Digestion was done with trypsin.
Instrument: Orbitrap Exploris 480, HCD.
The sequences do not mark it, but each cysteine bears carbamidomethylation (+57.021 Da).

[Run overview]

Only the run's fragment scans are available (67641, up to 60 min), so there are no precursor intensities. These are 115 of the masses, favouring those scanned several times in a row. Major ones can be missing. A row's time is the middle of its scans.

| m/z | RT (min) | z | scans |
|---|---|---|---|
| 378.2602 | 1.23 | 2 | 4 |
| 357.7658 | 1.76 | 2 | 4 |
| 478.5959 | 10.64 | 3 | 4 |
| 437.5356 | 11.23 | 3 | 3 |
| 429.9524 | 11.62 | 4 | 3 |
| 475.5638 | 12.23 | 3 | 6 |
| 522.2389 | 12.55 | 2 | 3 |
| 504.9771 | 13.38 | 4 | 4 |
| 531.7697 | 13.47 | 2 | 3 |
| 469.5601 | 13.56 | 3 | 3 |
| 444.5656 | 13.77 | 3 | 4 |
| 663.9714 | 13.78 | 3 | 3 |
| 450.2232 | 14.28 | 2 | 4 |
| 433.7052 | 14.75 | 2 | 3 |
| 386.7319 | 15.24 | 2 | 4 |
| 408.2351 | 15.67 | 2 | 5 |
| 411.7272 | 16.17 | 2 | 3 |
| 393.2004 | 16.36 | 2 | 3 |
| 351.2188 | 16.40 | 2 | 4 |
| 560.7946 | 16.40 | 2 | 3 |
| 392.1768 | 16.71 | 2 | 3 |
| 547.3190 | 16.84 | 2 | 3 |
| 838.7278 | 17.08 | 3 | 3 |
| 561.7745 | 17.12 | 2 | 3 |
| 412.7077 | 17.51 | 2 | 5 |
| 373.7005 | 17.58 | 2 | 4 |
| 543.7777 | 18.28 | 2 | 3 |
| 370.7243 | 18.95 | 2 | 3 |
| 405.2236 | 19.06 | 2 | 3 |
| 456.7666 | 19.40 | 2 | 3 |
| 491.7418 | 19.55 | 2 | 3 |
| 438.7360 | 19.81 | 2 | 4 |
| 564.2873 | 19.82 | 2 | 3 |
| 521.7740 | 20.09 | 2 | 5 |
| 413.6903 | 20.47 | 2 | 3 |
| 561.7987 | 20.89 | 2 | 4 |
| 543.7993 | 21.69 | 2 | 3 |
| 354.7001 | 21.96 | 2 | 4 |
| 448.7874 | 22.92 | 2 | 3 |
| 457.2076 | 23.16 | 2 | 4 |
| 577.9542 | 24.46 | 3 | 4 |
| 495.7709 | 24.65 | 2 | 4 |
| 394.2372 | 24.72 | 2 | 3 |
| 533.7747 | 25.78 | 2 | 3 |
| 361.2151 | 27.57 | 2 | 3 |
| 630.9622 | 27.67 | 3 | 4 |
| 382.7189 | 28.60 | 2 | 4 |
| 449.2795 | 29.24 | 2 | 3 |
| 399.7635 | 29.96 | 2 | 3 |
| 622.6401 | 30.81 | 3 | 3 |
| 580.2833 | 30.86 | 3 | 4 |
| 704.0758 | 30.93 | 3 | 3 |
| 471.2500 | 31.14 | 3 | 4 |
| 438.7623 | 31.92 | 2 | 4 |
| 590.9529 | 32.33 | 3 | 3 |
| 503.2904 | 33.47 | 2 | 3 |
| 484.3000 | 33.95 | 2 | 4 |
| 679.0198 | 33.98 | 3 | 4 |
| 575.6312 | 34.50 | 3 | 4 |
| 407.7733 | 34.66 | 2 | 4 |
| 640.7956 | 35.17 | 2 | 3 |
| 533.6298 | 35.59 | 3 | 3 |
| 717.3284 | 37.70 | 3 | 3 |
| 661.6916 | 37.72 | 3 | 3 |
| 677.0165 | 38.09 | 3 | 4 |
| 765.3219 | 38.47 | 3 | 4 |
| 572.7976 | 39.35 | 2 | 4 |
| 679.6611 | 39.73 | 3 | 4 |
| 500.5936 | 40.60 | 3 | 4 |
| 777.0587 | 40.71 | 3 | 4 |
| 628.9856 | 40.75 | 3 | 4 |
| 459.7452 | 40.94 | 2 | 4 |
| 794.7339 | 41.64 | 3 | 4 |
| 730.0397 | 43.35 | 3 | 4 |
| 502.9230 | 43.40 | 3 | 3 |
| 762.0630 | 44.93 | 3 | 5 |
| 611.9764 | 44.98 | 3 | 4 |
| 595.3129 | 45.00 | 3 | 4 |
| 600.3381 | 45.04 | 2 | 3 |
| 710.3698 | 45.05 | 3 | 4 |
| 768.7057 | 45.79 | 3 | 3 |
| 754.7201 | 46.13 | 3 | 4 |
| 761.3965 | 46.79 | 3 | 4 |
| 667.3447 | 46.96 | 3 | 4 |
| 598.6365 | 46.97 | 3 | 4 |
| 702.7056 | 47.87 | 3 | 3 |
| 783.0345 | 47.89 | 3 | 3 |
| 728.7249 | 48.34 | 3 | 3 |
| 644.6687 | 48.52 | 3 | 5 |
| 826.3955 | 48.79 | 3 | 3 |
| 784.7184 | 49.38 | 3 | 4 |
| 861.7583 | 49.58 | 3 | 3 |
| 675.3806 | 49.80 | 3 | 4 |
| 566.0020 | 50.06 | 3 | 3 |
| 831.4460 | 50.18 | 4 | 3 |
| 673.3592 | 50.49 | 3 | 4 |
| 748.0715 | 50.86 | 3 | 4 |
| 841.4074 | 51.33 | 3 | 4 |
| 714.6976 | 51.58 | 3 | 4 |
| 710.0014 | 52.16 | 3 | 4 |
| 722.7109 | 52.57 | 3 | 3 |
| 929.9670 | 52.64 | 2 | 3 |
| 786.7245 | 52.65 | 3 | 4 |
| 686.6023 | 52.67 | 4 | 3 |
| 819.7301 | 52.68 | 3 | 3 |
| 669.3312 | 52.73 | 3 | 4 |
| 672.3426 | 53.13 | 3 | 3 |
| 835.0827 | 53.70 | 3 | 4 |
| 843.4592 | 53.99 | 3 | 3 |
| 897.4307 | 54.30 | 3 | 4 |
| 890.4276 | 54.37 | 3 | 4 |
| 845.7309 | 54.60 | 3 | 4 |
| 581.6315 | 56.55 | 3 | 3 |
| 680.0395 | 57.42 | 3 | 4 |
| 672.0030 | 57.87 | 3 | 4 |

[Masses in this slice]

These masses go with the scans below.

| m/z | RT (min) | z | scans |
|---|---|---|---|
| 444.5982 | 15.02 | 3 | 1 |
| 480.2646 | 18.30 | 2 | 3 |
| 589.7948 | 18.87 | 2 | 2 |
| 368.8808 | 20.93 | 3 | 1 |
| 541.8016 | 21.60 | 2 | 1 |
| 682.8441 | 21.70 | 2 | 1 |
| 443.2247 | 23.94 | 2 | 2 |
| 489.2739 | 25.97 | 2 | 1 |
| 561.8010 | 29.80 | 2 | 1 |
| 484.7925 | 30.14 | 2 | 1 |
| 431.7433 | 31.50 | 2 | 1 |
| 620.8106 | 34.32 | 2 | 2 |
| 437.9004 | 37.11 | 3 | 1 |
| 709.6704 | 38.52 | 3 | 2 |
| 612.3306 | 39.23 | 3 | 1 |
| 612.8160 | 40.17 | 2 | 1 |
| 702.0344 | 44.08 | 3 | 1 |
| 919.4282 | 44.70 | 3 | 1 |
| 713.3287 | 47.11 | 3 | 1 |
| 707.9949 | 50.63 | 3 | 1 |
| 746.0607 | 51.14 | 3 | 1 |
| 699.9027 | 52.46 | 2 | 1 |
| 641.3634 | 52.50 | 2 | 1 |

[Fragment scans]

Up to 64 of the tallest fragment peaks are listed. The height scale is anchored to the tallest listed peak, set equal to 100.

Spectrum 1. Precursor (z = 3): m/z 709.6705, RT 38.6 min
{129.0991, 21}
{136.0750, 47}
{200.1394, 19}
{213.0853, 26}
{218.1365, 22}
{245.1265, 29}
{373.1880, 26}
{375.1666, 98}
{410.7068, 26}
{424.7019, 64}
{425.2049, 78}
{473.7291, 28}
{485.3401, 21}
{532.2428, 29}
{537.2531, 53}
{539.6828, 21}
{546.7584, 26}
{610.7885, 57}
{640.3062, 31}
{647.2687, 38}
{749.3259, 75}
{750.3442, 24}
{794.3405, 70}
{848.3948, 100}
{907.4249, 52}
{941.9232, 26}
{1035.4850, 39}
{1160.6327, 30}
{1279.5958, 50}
Assignments: 848.39 b7, 375.17 b6(2+), 749.33 b6, 794.34 y7, 424.70 b7(2+), 610.79 b10(2+), 537.25 b4, 907.42 y8, 1279.60 y11, 1035.49 y9, 647.27 y6, 640.31 y11(2+), 245.13 internal PF, 532.24 y5, 546.76 b9(2+), 213.09 internal PD
Sequence: RQDHPDVPFQLFDNGGER
Match confidence: 0.90

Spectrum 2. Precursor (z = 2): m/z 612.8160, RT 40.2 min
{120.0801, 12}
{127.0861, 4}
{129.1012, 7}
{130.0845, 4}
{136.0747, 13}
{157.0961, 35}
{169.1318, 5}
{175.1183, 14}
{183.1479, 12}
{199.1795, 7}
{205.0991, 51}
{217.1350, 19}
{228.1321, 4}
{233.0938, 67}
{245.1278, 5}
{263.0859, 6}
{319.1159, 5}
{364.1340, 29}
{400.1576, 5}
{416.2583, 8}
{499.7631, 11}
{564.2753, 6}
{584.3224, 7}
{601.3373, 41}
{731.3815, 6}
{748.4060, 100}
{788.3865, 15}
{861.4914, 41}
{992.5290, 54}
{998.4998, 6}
Assignments: 748.41 y7, 233.09 b2, 992.53 y9, 205.10 a2, 601.34 y6, 861.49 y8, 364.13 b3, 175.12 y1, 120.08 F immonium, 416.26 y4, 731.38 y7-17, 263.09 internal MM
Sequence: TMMIFGQGAIR
Match confidence: 0.99

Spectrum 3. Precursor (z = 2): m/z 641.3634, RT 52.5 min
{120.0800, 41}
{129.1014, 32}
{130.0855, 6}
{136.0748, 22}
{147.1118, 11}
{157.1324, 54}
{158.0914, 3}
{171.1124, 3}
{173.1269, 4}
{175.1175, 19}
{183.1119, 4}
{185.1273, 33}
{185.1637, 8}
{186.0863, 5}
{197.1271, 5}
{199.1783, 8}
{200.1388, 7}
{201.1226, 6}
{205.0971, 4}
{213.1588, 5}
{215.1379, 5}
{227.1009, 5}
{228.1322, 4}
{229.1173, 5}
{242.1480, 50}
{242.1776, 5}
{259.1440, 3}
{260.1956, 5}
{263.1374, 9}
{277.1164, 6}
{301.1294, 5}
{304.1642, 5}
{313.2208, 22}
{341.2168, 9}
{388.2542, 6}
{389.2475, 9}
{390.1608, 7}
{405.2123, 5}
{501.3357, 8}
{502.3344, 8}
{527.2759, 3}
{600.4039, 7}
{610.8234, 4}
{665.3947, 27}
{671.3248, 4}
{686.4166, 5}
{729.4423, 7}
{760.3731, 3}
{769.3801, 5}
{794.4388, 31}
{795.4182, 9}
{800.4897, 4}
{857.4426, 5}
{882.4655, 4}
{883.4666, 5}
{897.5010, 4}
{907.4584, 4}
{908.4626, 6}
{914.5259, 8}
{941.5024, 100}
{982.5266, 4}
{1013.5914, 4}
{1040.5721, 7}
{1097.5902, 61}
Assignments: 941.50 y7, 1097.59 y9, 157.13 a2, 242.15 b3, 120.08 F immonium, 185.13 b2, 794.44 y6, 665.39 y5, 136.07 Y immonium, 313.22 a4, 175.12 y1, 341.22 b4, 389.25 y3, 502.33 y4, 1040.57 y8, 277.12 internal FE, 197.13 internal IT-18, 215.14 internal IT, 304.16 internal GVF, 158.09 y1-17, 171.11 internal IG
Sequence: AIGVFEYITLR
Match confidence: 0.99

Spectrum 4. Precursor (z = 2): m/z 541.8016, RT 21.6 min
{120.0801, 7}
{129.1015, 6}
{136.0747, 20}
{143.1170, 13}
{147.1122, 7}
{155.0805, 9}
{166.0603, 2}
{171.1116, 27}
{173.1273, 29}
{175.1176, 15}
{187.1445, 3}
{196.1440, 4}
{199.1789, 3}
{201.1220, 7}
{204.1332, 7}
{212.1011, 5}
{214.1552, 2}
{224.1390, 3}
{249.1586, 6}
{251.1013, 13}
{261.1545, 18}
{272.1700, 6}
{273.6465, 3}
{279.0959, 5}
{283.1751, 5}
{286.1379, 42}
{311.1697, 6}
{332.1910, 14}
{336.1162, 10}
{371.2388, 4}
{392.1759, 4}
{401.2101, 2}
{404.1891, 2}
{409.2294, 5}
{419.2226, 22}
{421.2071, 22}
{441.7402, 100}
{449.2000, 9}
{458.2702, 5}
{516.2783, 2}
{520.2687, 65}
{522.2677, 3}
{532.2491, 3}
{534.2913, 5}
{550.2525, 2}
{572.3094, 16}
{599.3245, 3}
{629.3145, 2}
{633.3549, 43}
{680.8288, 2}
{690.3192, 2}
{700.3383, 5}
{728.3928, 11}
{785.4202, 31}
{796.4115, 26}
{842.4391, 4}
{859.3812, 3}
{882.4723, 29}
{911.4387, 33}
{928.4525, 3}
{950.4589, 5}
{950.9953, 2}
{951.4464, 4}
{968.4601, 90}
Assignments: 441.74 y9(2+), 785.42 y8, 882.47 y9, 173.13 a2, 572.31 y5, 175.12 y1, 728.39 y7, 201.12 b2, 311.17 internal PGGV, 458.27 y4, 212.10 internal PGG, 371.24 y3
Sequence: SIPGGVNSPVR
Match confidence: 0.99
Apparently also in the isolation window: IGDYITSAGGK (2+, m/z 541.28): 147.11 y1, 171.11 b2, 204.13 y2, 261.15 y3, 286.14 b3, 332.19 y4, 419.22 y5, 449.20 b4, 520.27 y6, 633.35 y7, 796.41 y8, 911.44 y9, 968.46 y10

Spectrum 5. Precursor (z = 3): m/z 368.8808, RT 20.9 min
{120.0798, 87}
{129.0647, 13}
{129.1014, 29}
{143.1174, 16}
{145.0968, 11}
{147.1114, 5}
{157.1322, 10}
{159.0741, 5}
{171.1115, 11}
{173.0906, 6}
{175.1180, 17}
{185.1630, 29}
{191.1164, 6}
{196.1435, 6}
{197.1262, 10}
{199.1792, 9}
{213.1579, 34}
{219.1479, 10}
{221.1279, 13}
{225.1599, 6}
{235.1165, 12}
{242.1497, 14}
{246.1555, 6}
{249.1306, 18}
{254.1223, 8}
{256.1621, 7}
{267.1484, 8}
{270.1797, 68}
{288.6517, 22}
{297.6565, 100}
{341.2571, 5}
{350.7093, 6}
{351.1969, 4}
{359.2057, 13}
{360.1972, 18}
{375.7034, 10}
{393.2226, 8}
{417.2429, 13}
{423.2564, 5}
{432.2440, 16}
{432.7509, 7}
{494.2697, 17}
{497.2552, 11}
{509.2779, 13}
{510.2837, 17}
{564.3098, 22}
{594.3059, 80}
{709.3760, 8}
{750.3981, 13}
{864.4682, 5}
Assignments: 297.66 y5(2+), 594.31 y5, 270.18 internal LGV, 249.13 y4(2+), 360.20 y3, 175.12 y1, 432.24 y8(2+), 242.15 b3, 750.40 y7, 129.06 b2, 497.26 y4, 375.70 y7(2+)
Sequence: AGILGVPHGQR
Match confidence: 0.99

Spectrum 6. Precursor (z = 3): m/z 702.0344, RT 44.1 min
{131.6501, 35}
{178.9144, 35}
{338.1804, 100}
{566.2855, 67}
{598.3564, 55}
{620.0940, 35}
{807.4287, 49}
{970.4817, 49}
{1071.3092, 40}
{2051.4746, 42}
Assignments: 338.18 y2, 566.29 y4, 598.36 b6, 970.48 b9, 807.43 y6
Sequence: VKAEGLEDQVDLQLLDYR
Match confidence: 0.90

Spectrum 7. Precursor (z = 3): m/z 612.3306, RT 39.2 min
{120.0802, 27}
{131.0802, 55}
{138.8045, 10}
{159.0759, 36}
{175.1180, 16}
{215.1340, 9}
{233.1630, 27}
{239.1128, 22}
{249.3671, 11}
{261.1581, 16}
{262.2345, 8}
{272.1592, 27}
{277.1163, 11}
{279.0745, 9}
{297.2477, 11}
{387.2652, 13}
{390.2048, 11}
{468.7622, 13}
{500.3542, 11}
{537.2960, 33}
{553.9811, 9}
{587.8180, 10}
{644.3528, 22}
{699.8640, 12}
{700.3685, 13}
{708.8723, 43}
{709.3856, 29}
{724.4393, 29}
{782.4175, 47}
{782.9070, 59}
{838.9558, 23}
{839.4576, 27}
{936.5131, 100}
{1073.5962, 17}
Assignments: no assignments
Sequence: unknown

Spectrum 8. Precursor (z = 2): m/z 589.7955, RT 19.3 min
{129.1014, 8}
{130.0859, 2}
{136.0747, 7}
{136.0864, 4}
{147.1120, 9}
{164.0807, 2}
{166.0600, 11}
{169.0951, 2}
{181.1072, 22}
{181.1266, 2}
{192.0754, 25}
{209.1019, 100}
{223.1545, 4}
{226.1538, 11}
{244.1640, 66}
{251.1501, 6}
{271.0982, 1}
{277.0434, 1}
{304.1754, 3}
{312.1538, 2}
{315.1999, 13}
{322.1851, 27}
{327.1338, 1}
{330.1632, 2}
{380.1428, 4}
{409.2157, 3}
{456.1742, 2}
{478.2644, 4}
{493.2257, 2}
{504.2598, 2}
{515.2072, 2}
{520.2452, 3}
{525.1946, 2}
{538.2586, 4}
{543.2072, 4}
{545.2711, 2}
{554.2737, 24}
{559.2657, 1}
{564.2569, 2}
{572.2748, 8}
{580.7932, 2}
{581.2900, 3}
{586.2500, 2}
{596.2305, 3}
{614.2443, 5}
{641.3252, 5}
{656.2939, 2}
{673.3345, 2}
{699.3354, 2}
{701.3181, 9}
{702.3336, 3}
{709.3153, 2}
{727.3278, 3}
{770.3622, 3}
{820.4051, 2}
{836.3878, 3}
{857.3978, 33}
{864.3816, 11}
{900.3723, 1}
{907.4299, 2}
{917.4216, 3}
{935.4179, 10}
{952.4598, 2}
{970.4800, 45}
Assignments: 209.10 b2, 244.16 y2, 970.48 y8, 857.40 y7, 322.19 b3, 554.27 y9(2+), 181.11 a2, 315.20 y3, 864.38 b7, 226.15 y2-18, 935.42 b8, 147.11 y1, 701.32 b6, 129.10 y1-18, 136.07 Y immonium, 251.15 internal HL, 641.33 y5, 538.26 b5, 380.14 internal SEY, 478.26 y4, 543.21 internal SEYY, 223.15 internal HL-28, 770.36 y6, 304.18 b3-18, 836.39 a7, 520.25 b5-18, 409.22 b4, 130.09 y1-17, 907.43 a8, 456.17 internal EYY, 330.16 internal LSE, 545.27 y9-18(2+), 493.23 internal LSEY, 312.15 internal LSE-18, 169.10 internal AP, 327.13 internal YY
Sequence: AHLSEYYAPK
Match confidence: 0.99

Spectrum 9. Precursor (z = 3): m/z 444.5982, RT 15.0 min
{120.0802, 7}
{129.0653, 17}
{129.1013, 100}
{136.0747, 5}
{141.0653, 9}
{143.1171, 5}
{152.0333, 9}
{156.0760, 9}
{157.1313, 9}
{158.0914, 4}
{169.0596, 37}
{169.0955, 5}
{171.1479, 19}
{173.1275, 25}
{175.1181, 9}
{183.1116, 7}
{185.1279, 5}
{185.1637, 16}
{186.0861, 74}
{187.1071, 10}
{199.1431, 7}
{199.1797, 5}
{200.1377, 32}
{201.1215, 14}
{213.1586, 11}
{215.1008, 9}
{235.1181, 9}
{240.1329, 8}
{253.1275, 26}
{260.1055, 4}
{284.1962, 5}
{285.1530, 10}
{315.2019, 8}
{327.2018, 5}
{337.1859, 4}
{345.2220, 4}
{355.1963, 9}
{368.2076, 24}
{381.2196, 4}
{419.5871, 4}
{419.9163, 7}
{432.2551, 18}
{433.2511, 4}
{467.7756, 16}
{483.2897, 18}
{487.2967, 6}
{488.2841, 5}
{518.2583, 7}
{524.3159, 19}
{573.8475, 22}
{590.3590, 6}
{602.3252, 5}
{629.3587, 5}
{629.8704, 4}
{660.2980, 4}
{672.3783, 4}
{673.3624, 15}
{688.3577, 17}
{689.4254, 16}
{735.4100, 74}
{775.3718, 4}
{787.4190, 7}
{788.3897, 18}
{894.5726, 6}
Assignments: 735.41 y7, 186.09 b2, 169.06 b2-17, 253.13 y2, 368.21 y7(2+), 573.85 y11(2+), 524.32 y10(2+), 483.29 internal PGSIK, 432.26 y8(2+), 467.78 y9(2+), 285.15 b3, 355.20 internal PGSI, 156.08 y1, 235.12 y2-18, 629.36 y12-17(2+), 284.20 internal VLA, 158.09 a2, 381.22 y3
Sequence: GQVLAKPGSIKPH
Match confidence: 0.99

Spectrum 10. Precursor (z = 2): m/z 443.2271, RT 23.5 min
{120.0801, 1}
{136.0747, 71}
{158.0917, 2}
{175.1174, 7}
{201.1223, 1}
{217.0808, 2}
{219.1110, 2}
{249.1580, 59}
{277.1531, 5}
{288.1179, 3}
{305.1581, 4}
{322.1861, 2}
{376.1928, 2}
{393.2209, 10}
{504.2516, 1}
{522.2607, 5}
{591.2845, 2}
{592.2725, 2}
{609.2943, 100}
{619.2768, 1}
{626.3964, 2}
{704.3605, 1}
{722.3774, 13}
Assignments: 609.29 y5, 136.07 Y immonium, 249.16 a2, 722.38 y6, 393.22 y3, 175.12 y1, 277.15 b2, 522.26 y4, 305.16 y2-17, 288.12 internal SEA, 376.19 y3-17, 158.09 y1-17, 217.08 internal SE, 592.27 y5-17, 322.19 y2, 591.28 y5-18, 219.11 internal AF, 120.08 F immonium, 704.36 y6-18, 201.12 internal IS, 504.25 y4-18
Sequence: YISEAFR
Match confidence: 0.98

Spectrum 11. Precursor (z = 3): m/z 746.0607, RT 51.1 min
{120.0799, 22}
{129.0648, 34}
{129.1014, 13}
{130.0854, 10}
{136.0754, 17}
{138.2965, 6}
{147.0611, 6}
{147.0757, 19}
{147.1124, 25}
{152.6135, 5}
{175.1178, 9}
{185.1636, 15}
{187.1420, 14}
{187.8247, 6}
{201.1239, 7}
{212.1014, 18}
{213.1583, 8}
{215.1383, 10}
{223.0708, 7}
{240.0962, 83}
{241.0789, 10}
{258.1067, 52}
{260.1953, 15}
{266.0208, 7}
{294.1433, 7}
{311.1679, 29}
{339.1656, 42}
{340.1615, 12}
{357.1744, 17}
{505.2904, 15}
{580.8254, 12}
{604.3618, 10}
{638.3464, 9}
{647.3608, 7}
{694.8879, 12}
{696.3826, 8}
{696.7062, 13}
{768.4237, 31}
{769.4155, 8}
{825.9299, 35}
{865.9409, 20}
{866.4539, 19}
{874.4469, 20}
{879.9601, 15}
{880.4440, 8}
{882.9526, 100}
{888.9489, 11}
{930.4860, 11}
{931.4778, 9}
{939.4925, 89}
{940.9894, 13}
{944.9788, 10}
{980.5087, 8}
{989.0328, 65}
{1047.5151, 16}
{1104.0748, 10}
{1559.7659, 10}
Assignments: 882.95 y16(2+), 939.49 y17(2+), 240.10 b2-18, 989.03 y18(2+), 258.11 b2, 339.17 b3-18, 825.93 y15(2+), 768.42 y14(2+), 147.11 y1, 120.08 F immonium, 874.45 y16-17(2+), 357.17 b3, 185.16 internal VL-28, 260.20 y2, 187.14 internal TI-28, 129.10 y1-18, 580.83 y11(2+), 694.89 y13(2+), 930.49 y17-18(2+), 215.14 internal TI, 604.36 y6, 130.09 y1-17, 241.08 b2-17, 638.35 y12(2+), 980.51 y18-17(2+), 213.16 internal VL, 201.12 internal IS
Sequence: EQVLNDFLDRGETIISGSIK with an M+2 precursor
Match confidence: 0.99

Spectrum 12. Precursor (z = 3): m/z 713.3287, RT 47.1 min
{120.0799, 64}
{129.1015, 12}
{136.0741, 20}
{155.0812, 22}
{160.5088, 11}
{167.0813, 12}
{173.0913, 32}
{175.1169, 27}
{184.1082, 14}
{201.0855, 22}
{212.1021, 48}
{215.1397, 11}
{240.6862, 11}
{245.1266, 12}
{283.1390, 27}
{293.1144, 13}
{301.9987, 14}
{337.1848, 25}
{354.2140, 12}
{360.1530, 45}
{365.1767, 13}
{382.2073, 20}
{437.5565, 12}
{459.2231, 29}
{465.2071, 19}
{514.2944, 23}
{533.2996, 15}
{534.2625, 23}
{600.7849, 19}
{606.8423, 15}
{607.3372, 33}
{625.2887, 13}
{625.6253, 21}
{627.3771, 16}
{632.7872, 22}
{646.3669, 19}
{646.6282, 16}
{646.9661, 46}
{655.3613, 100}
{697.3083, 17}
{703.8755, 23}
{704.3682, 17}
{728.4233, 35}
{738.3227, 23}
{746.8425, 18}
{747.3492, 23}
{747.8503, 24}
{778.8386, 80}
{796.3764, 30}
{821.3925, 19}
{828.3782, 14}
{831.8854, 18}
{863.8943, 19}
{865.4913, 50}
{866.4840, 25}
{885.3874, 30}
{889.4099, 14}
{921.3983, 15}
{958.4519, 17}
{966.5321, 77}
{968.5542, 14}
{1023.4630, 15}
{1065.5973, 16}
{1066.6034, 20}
Assignments: 778.84 y12(2+), 120.08 F immonium, 360.15 internal PFD, 173.09 a2, 796.38 y13-64(2+), 885.39 y7, 175.12 y1, 283.14 internal APN, 747.85 y12-64(2+) iso2, 738.32 y6, 534.26 y4, 747.35 y12-64(2+) iso1, 632.79 y10(2+), 201.09 b2, 136.07 Y immonium, 382.21 internal PNAV, 863.89 y14(2+), 465.21 b5-18, 600.78 y10-64(2+), 821.39 y7-64, 746.84 y12-64(2+), 697.31 y11(2+), 958.45 y8-64, 646.63 y16(3+), 828.38 y13(2+)
Sequence: EAPNAVYELEHFGM(ox)PFDR
Match confidence: 0.99

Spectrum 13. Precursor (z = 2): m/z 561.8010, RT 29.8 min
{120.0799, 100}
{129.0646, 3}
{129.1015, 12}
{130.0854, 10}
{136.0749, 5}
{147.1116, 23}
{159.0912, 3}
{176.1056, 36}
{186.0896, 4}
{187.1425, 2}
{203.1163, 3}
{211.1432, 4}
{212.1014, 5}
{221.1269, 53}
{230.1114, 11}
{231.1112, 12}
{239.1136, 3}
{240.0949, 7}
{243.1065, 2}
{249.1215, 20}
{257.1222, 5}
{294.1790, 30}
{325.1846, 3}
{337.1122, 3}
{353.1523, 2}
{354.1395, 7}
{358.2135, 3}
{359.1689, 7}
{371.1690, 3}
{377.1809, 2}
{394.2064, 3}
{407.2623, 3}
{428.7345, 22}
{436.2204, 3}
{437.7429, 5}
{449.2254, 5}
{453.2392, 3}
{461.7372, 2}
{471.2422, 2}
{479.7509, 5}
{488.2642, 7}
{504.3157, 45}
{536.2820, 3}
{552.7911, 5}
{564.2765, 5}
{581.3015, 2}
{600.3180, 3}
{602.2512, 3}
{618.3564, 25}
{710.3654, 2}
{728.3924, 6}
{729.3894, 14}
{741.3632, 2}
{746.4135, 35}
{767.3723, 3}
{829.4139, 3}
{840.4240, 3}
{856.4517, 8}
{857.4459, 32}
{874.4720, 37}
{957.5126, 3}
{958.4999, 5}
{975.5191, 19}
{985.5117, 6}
Assignments: 120.08 F immonium, 221.13 a2, 504.32 y4, 874.47 y7, 746.41 y6, 857.45 y7-17, 294.18 y2, 618.36 y5, 147.11 y1, 249.12 b2, 975.52 y8, 729.39 y6-17, 231.11 b2-18, 129.10 y1-18, 230.11 internal TQ, 130.09 y1-17, 488.26 y8(2+), 359.17 b3-18, 552.79 p-18(2+), 437.74 y7(2+), 479.75 y8-17(2+), 257.12 internal QQ, 958.50 y8-17, 212.10 internal NP, 211.14 internal PL, 407.26 y3, 453.24 internal QNPL, 829.41 b7, 602.25 b5-17, 957.51 y8-18, 325.18 internal NPL, 243.11 internal QN, 377.18 b3
Sequence: FTQQNPLFK
Match confidence: 0.99

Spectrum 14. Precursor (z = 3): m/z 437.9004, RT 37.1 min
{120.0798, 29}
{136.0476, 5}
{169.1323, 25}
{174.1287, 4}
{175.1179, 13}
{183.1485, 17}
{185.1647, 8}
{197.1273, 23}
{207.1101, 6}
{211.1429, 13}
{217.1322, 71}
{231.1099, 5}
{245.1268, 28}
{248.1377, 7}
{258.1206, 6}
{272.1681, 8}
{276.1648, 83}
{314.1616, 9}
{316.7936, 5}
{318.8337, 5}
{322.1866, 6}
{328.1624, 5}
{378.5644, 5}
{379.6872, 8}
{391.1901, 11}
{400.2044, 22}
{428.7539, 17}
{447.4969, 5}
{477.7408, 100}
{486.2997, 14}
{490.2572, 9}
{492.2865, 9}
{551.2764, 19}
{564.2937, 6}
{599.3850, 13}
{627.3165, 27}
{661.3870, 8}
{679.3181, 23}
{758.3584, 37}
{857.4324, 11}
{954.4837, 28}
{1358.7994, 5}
Assignments: 477.74 y8(2+), 276.16 y2, 217.13 internal PF-28, 758.36 y6, 120.08 F immonium, 245.13 internal PF, 954.48 y8, 627.32 y5, 169.13 internal PV-28, 679.32 internal PVMHVD, 197.13 internal PV, 400.20 y10(3+), 551.28 y9(2+), 183.15 a2, 175.12 y1, 211.14 b2, 391.19 y3, 857.43 y7, 314.16 y5(2+), 490.26 y4, 379.69 y6(2+), 564.29 internal PVMHV
Sequence: LPFPVMHVDTR
Match confidence: 0.99

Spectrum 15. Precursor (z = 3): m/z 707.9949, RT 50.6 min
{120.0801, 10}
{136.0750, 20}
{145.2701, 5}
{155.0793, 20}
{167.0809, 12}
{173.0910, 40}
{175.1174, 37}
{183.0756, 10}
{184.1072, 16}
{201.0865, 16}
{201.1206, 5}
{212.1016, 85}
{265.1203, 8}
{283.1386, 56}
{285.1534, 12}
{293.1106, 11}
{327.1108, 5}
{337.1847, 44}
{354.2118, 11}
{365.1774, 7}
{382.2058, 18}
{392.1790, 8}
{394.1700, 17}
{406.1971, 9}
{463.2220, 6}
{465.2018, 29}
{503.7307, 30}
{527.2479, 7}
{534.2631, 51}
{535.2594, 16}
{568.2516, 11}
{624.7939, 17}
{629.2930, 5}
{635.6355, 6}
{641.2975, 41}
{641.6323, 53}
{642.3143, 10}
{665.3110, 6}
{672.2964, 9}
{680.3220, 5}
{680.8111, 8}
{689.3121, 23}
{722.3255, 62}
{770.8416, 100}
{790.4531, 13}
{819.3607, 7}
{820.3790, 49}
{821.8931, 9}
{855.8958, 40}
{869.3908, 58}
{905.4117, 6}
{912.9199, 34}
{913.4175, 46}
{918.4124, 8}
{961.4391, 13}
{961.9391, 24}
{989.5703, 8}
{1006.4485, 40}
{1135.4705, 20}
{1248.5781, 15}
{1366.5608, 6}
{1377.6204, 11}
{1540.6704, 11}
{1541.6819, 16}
Relative to scan 12, this peptide measures about 16.00 Da lighter. Recurring here: that scan's b2, y1 and y4. Moved by the same mass, divided by the ion's charge: scan 12's y6 to 722.33, y7 to 869.39, y10(2+) to 624.79, y11(2+) to 689.31, y12(2+) to 770.84.
Assignments: 770.84 y12(2+), 212.10 internal PN, 722.33 y6, 869.39 y7, 283.14 internal APN, 641.63 y16(3+) iso1, 534.26 y4, 820.38 y13(2+), 913.42 y15(2+) iso1, 641.30 y16(3+), 855.90 y14(2+), 173.09 a2, 1006.45 y8, 175.12 y1, 912.92 y15(2+), 503.73 y8(2+), 465.20 b5-18, 961.94 y16(2+) iso1, 689.31 y11(2+), 136.08 Y immonium, 382.21 internal PNAV, 624.79 y10(2+), 394.17 b4-18, 184.11 internal PN-28, 1541.68 y12 iso1, 201.09 b2, 1248.58 y10, 961.44 y16(2+), 285.15 internal NAV, 568.25 y9(2+), 1377.62 y11, 1540.67 y12, 293.11 internal YE, 120.08 F immonium, 183.08 b2-18, 406.20 internal YEL, 680.81 y11-17(2+), 392.18 internal VYE, 665.31 y5
Sequence: EAPNAVYELEHFGMPFDR
Match confidence: 0.99

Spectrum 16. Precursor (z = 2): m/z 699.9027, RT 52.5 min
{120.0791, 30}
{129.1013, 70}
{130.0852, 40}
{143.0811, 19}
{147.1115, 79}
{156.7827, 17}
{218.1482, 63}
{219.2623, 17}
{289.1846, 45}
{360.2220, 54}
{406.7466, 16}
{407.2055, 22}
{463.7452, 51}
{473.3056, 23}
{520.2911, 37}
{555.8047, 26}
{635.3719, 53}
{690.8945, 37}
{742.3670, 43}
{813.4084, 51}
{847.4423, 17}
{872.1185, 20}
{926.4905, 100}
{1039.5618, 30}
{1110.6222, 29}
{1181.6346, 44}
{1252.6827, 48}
Assignments: 926.49 b8, 147.11 y1, 129.10 y1-18, 218.15 y2, 360.22 y4, 635.37 y12(2+), 463.75 b8(2+), 813.41 b7, 1252.68 b12, 289.18 y3, 1181.63 b11, 742.37 b6, 130.09 y1-17, 520.29 b9(2+), 690.89 p-18(2+), 1039.56 b9, 1110.62 b10, 555.80 b10(2+), 473.31 y5, 407.21 b7(2+), 143.08 internal AA
Sequence: ERDLLDALIAAAK
Match confidence: 0.99

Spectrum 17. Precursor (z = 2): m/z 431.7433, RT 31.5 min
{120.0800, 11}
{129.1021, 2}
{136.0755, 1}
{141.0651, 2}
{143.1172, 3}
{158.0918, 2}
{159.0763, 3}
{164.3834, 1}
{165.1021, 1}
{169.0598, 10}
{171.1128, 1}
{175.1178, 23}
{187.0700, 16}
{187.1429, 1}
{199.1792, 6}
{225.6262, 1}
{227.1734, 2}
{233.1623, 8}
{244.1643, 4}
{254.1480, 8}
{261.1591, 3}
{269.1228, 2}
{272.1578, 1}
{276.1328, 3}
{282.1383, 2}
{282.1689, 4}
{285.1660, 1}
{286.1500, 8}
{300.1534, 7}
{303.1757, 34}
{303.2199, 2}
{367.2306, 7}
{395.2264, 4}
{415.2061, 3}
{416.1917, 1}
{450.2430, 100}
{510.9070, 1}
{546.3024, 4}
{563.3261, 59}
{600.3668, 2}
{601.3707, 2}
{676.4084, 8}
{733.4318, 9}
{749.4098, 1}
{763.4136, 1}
Assignments: 450.24 y3, 563.33 y4, 303.18 y2, 175.12 y1, 187.07 b2, 120.08 F immonium, 169.06 b2-18, 733.43 y6, 676.41 y5, 286.15 y2-17, 233.16 internal LF-28, 300.15 b3, 199.18 internal LL-28, 282.17 y4(2+), 395.23 b4-18, 546.30 y4-17, 261.16 internal LF, 143.12 internal GL-28, 276.13 internal FQ, 159.08 a2, 227.17 internal LL, 158.09 y1-17, 285.17 y2-18, 171.11 internal GL, 272.16 a3
Sequence: EGLLFQR
Match confidence: 0.99

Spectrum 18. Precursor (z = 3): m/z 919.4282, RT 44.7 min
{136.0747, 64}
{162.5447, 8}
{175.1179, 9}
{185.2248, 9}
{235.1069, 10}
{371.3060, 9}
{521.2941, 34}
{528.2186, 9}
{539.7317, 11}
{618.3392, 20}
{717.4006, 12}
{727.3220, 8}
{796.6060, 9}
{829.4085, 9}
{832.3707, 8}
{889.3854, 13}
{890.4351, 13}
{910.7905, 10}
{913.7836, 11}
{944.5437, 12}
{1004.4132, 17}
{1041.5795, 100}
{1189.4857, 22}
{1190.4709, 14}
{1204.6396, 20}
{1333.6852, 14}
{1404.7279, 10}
Assignments: 1041.58 y9, 136.07 Y immonium, 521.29 y9(2+), 1189.49 b10, 618.34 y5, 1204.64 y10, 1004.41 b8, 1333.69 y11, 889.39 b7, 944.54 y8, 717.40 y6, 235.11 internal YA, 1404.73 y12, 528.22 b4, 175.12 y1
Sequence: FQHDPTYDGQYAEYPNLVCLAVR
Match confidence: 0.99

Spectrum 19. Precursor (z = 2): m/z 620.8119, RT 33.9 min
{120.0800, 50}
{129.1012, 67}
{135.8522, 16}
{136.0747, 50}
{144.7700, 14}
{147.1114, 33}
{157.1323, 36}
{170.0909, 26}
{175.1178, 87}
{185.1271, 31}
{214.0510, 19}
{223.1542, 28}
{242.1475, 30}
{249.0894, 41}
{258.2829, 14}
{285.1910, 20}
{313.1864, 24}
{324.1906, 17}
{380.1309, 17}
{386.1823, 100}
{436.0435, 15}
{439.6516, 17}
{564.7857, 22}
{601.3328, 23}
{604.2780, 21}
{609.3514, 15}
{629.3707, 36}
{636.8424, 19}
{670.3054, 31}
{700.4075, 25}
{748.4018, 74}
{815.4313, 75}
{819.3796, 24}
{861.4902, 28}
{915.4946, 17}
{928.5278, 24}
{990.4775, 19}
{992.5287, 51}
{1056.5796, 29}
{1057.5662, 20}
Relative to scan 2, this peptide measures about 15.99 Da heavier. The peaks in common include scan 2's y1, y6, y7, y8 and y9. Shifted by that mass: scan 2's b2 to 249.09, b3 to 380.13.
Assignments: 175.12 y1, 748.40 y7, 992.53 y9, 120.08 F immonium, 249.09 b2, 242.15 internal GAI, 861.49 y8, 601.33 y6, 380.13 b3
Sequence: TM(ox)MIFGQGAIR
Match confidence: 0.99

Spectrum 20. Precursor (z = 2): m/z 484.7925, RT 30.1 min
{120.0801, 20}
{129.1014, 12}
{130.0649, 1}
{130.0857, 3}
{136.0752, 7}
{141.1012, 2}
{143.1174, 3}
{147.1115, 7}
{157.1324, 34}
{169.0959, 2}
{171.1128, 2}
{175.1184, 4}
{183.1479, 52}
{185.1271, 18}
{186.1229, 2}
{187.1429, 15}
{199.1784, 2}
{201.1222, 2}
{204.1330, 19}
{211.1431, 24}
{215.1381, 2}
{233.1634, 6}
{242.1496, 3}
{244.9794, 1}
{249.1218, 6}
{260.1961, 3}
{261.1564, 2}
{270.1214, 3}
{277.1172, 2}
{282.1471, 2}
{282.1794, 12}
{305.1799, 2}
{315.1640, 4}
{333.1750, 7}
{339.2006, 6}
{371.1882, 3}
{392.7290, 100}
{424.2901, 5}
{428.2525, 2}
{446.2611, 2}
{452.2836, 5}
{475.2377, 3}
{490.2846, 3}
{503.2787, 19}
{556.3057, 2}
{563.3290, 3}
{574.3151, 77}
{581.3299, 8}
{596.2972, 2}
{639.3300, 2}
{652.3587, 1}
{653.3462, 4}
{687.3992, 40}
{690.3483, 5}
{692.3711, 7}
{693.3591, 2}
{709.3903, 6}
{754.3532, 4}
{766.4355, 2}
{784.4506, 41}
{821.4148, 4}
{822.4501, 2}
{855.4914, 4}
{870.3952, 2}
Assignments: 392.73 y8(2+), 574.32 y6, 183.15 internal PL-28, 784.45 y8, 687.40 y7, 157.13 a2, 211.14 internal PL, 503.28 y5, 204.13 y2, 185.13 b2, 282.18 b3, 129.10 y1-18, 581.33 internal PLAGIE, 333.18 y3, 147.11 y1, 339.20 internal PLAG, 452.28 internal PLAGI, 315.16 y3-18, 855.49 y9, 130.09 y1-17, 143.12 internal GI-28, 242.15 internal LAG, 371.19 internal AGIE, 169.10 internal AP, 186.12 y2-18, 446.26 y4, 171.11 internal GI, 141.10 internal AP-28, 556.31 y6-18, 766.44 y8-18
Sequence: LAPLAGIEGK
Match confidence: 0.99

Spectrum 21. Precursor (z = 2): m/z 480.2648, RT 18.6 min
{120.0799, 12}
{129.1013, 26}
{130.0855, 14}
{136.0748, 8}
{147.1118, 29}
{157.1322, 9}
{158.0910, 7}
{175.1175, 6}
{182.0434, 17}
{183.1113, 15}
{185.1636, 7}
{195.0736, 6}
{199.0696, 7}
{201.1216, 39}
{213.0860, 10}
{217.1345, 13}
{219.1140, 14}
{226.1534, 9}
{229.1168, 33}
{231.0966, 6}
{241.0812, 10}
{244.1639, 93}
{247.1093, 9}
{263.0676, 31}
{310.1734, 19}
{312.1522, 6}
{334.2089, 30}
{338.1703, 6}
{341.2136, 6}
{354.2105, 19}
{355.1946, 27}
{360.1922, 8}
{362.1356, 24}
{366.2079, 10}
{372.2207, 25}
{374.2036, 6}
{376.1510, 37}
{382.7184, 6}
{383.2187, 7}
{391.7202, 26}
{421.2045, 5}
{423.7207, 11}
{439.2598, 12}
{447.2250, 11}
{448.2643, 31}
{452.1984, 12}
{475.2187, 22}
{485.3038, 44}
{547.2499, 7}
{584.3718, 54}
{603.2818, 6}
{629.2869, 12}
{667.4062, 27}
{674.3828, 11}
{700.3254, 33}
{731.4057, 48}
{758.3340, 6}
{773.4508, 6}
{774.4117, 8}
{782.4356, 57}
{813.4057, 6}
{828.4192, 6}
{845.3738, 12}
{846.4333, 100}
Assignments: 846.43 y7, 244.16 y2, 782.44 y7-64, 584.37 y5, 731.41 y6, 485.30 y4, 201.12 a2, 376.15 b3, 229.12 b2, 448.26 p-64(2+), 263.07 internal DM(ox), 334.21 y6-64(2+), 147.11 y1, 667.41 y6-64, 355.19 y3-17, 129.10 y1-18, 391.72 y7-64(2+), 372.22 y3, 362.14 internal DM(ox)V, 475.22 b4, 354.21 y3-18, 219.11 internal M(ox)V-28, 130.09 y1-17, 423.72 y7(2+), 447.23 a4, 366.21 y6(2+), 226.15 y2-18, 247.11 internal M(ox)V, 360.19 internal M(ox)VI, 341.21 internal VIQ, 828.42 y7-18, 813.41 b7, 312.15 b3-64
Sequence: IDM(ox)VIQPK
Match confidence: 0.99

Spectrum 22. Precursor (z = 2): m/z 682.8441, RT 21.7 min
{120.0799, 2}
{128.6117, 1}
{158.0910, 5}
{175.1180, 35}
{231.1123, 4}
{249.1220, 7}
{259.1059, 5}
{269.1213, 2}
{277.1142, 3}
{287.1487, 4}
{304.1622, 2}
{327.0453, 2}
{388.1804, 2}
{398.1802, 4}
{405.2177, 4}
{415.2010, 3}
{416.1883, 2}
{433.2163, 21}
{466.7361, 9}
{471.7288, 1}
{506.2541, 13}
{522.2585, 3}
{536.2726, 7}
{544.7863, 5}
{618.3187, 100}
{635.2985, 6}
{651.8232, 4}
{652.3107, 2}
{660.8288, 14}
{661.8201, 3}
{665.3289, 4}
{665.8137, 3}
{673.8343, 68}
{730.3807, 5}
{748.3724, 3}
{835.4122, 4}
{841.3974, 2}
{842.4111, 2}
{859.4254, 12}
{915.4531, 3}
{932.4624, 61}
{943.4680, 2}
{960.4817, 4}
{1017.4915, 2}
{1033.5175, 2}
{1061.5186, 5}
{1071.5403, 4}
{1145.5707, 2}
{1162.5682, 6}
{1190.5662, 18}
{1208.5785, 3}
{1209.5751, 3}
Assignments: 618.32 y10(2+), 673.83 p-18(2+), 932.46 y8, 175.12 y1, 433.22 b3, 1190.57 b10, 506.25 y4, 859.43 b7, 466.74 y8(2+), 249.12 a2, 536.27 y9-17(2+), 1162.57 a10, 635.30 y5, 544.79 y9(2+), 259.11 b2-18, 730.38 b6, 158.09 y1-17, 1061.52 b9, 960.48 b8, 405.22 a3, 1071.54 y9-17, 835.41 y7, 277.11 b2, 748.37 y6, 415.20 b3-18, 522.26 b9-18(2+), 388.18 y3-17, 304.16 y2, 120.08 F immonium, 416.19 b3-17, 471.73 b8-18(2+)
Sequence: EFRPSIETTER
Match confidence: 0.99

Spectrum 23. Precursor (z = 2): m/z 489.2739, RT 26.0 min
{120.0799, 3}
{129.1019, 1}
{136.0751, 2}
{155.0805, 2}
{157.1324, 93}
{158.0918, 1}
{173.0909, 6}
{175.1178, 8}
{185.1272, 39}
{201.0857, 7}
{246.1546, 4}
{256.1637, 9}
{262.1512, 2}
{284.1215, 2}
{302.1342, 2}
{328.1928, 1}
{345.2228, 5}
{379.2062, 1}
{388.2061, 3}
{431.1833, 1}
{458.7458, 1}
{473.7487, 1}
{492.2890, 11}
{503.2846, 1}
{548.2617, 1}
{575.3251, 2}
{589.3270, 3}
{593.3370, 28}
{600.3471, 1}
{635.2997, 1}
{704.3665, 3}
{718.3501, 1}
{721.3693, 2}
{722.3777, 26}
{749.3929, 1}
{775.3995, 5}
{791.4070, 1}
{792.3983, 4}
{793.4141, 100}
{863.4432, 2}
Assignments: 793.41 y7, 157.13 a2, 185.13 b2, 593.34 y5, 722.38 y6, 492.29 y4, 256.16 b3, 175.12 y1, 201.09 internal AE, 173.09 internal AE-28, 775.40 y7-18, 345.22 y3, 246.15 y2, 120.08 F immonium, 704.37 y6-18, 388.21 y7-18(2+), 302.13 internal AET, 575.33 y5-18, 284.12 internal AET-18, 328.19 y3-17, 158.09 y1-17
Sequence: AIAETFVAR
Match confidence: 0.99

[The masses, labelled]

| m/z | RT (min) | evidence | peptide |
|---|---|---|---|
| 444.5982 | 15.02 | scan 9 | GQVLAKPGSIKPH |
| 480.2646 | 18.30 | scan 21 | IDM(ox)VIQPK |
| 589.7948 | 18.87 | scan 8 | AHLSEYYAPK |
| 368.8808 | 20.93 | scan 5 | AGILGVPHGQR |
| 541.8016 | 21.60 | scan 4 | SIPGGVNSPVR |
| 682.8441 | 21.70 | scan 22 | EFRPSIETTER |
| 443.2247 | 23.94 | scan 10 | YISEAFR |
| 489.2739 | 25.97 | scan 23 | AIAETFVAR |
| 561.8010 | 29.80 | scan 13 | FTQQNPLFK |
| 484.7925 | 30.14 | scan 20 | LAPLAGIEGK |
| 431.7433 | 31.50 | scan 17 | EGLLFQR |
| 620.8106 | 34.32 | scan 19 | TM(ox)MIFGQGAIR |
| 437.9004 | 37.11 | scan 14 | LPFPVMHVDTR |
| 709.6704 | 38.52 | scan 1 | RQDHPDVPFQLFDNGGER |
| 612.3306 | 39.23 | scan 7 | no label |
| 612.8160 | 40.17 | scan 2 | TMMIFGQGAIR |
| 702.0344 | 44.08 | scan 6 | VKAEGLEDQVDLQLLDYR |
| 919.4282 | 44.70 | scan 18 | FQHDPTYDGQYAEYPNLVCLAVR |
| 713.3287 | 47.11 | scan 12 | EAPNAVYELEHFGM(ox)PFDR |
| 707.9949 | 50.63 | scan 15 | EAPNAVYELEHFGMPFDR |
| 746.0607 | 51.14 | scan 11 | EQVLNDFLDRGETIISGSIK with an M+2 precursor |
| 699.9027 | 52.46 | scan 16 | ERDLLDALIAAAK |
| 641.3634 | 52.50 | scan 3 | AIGVFEYITLR |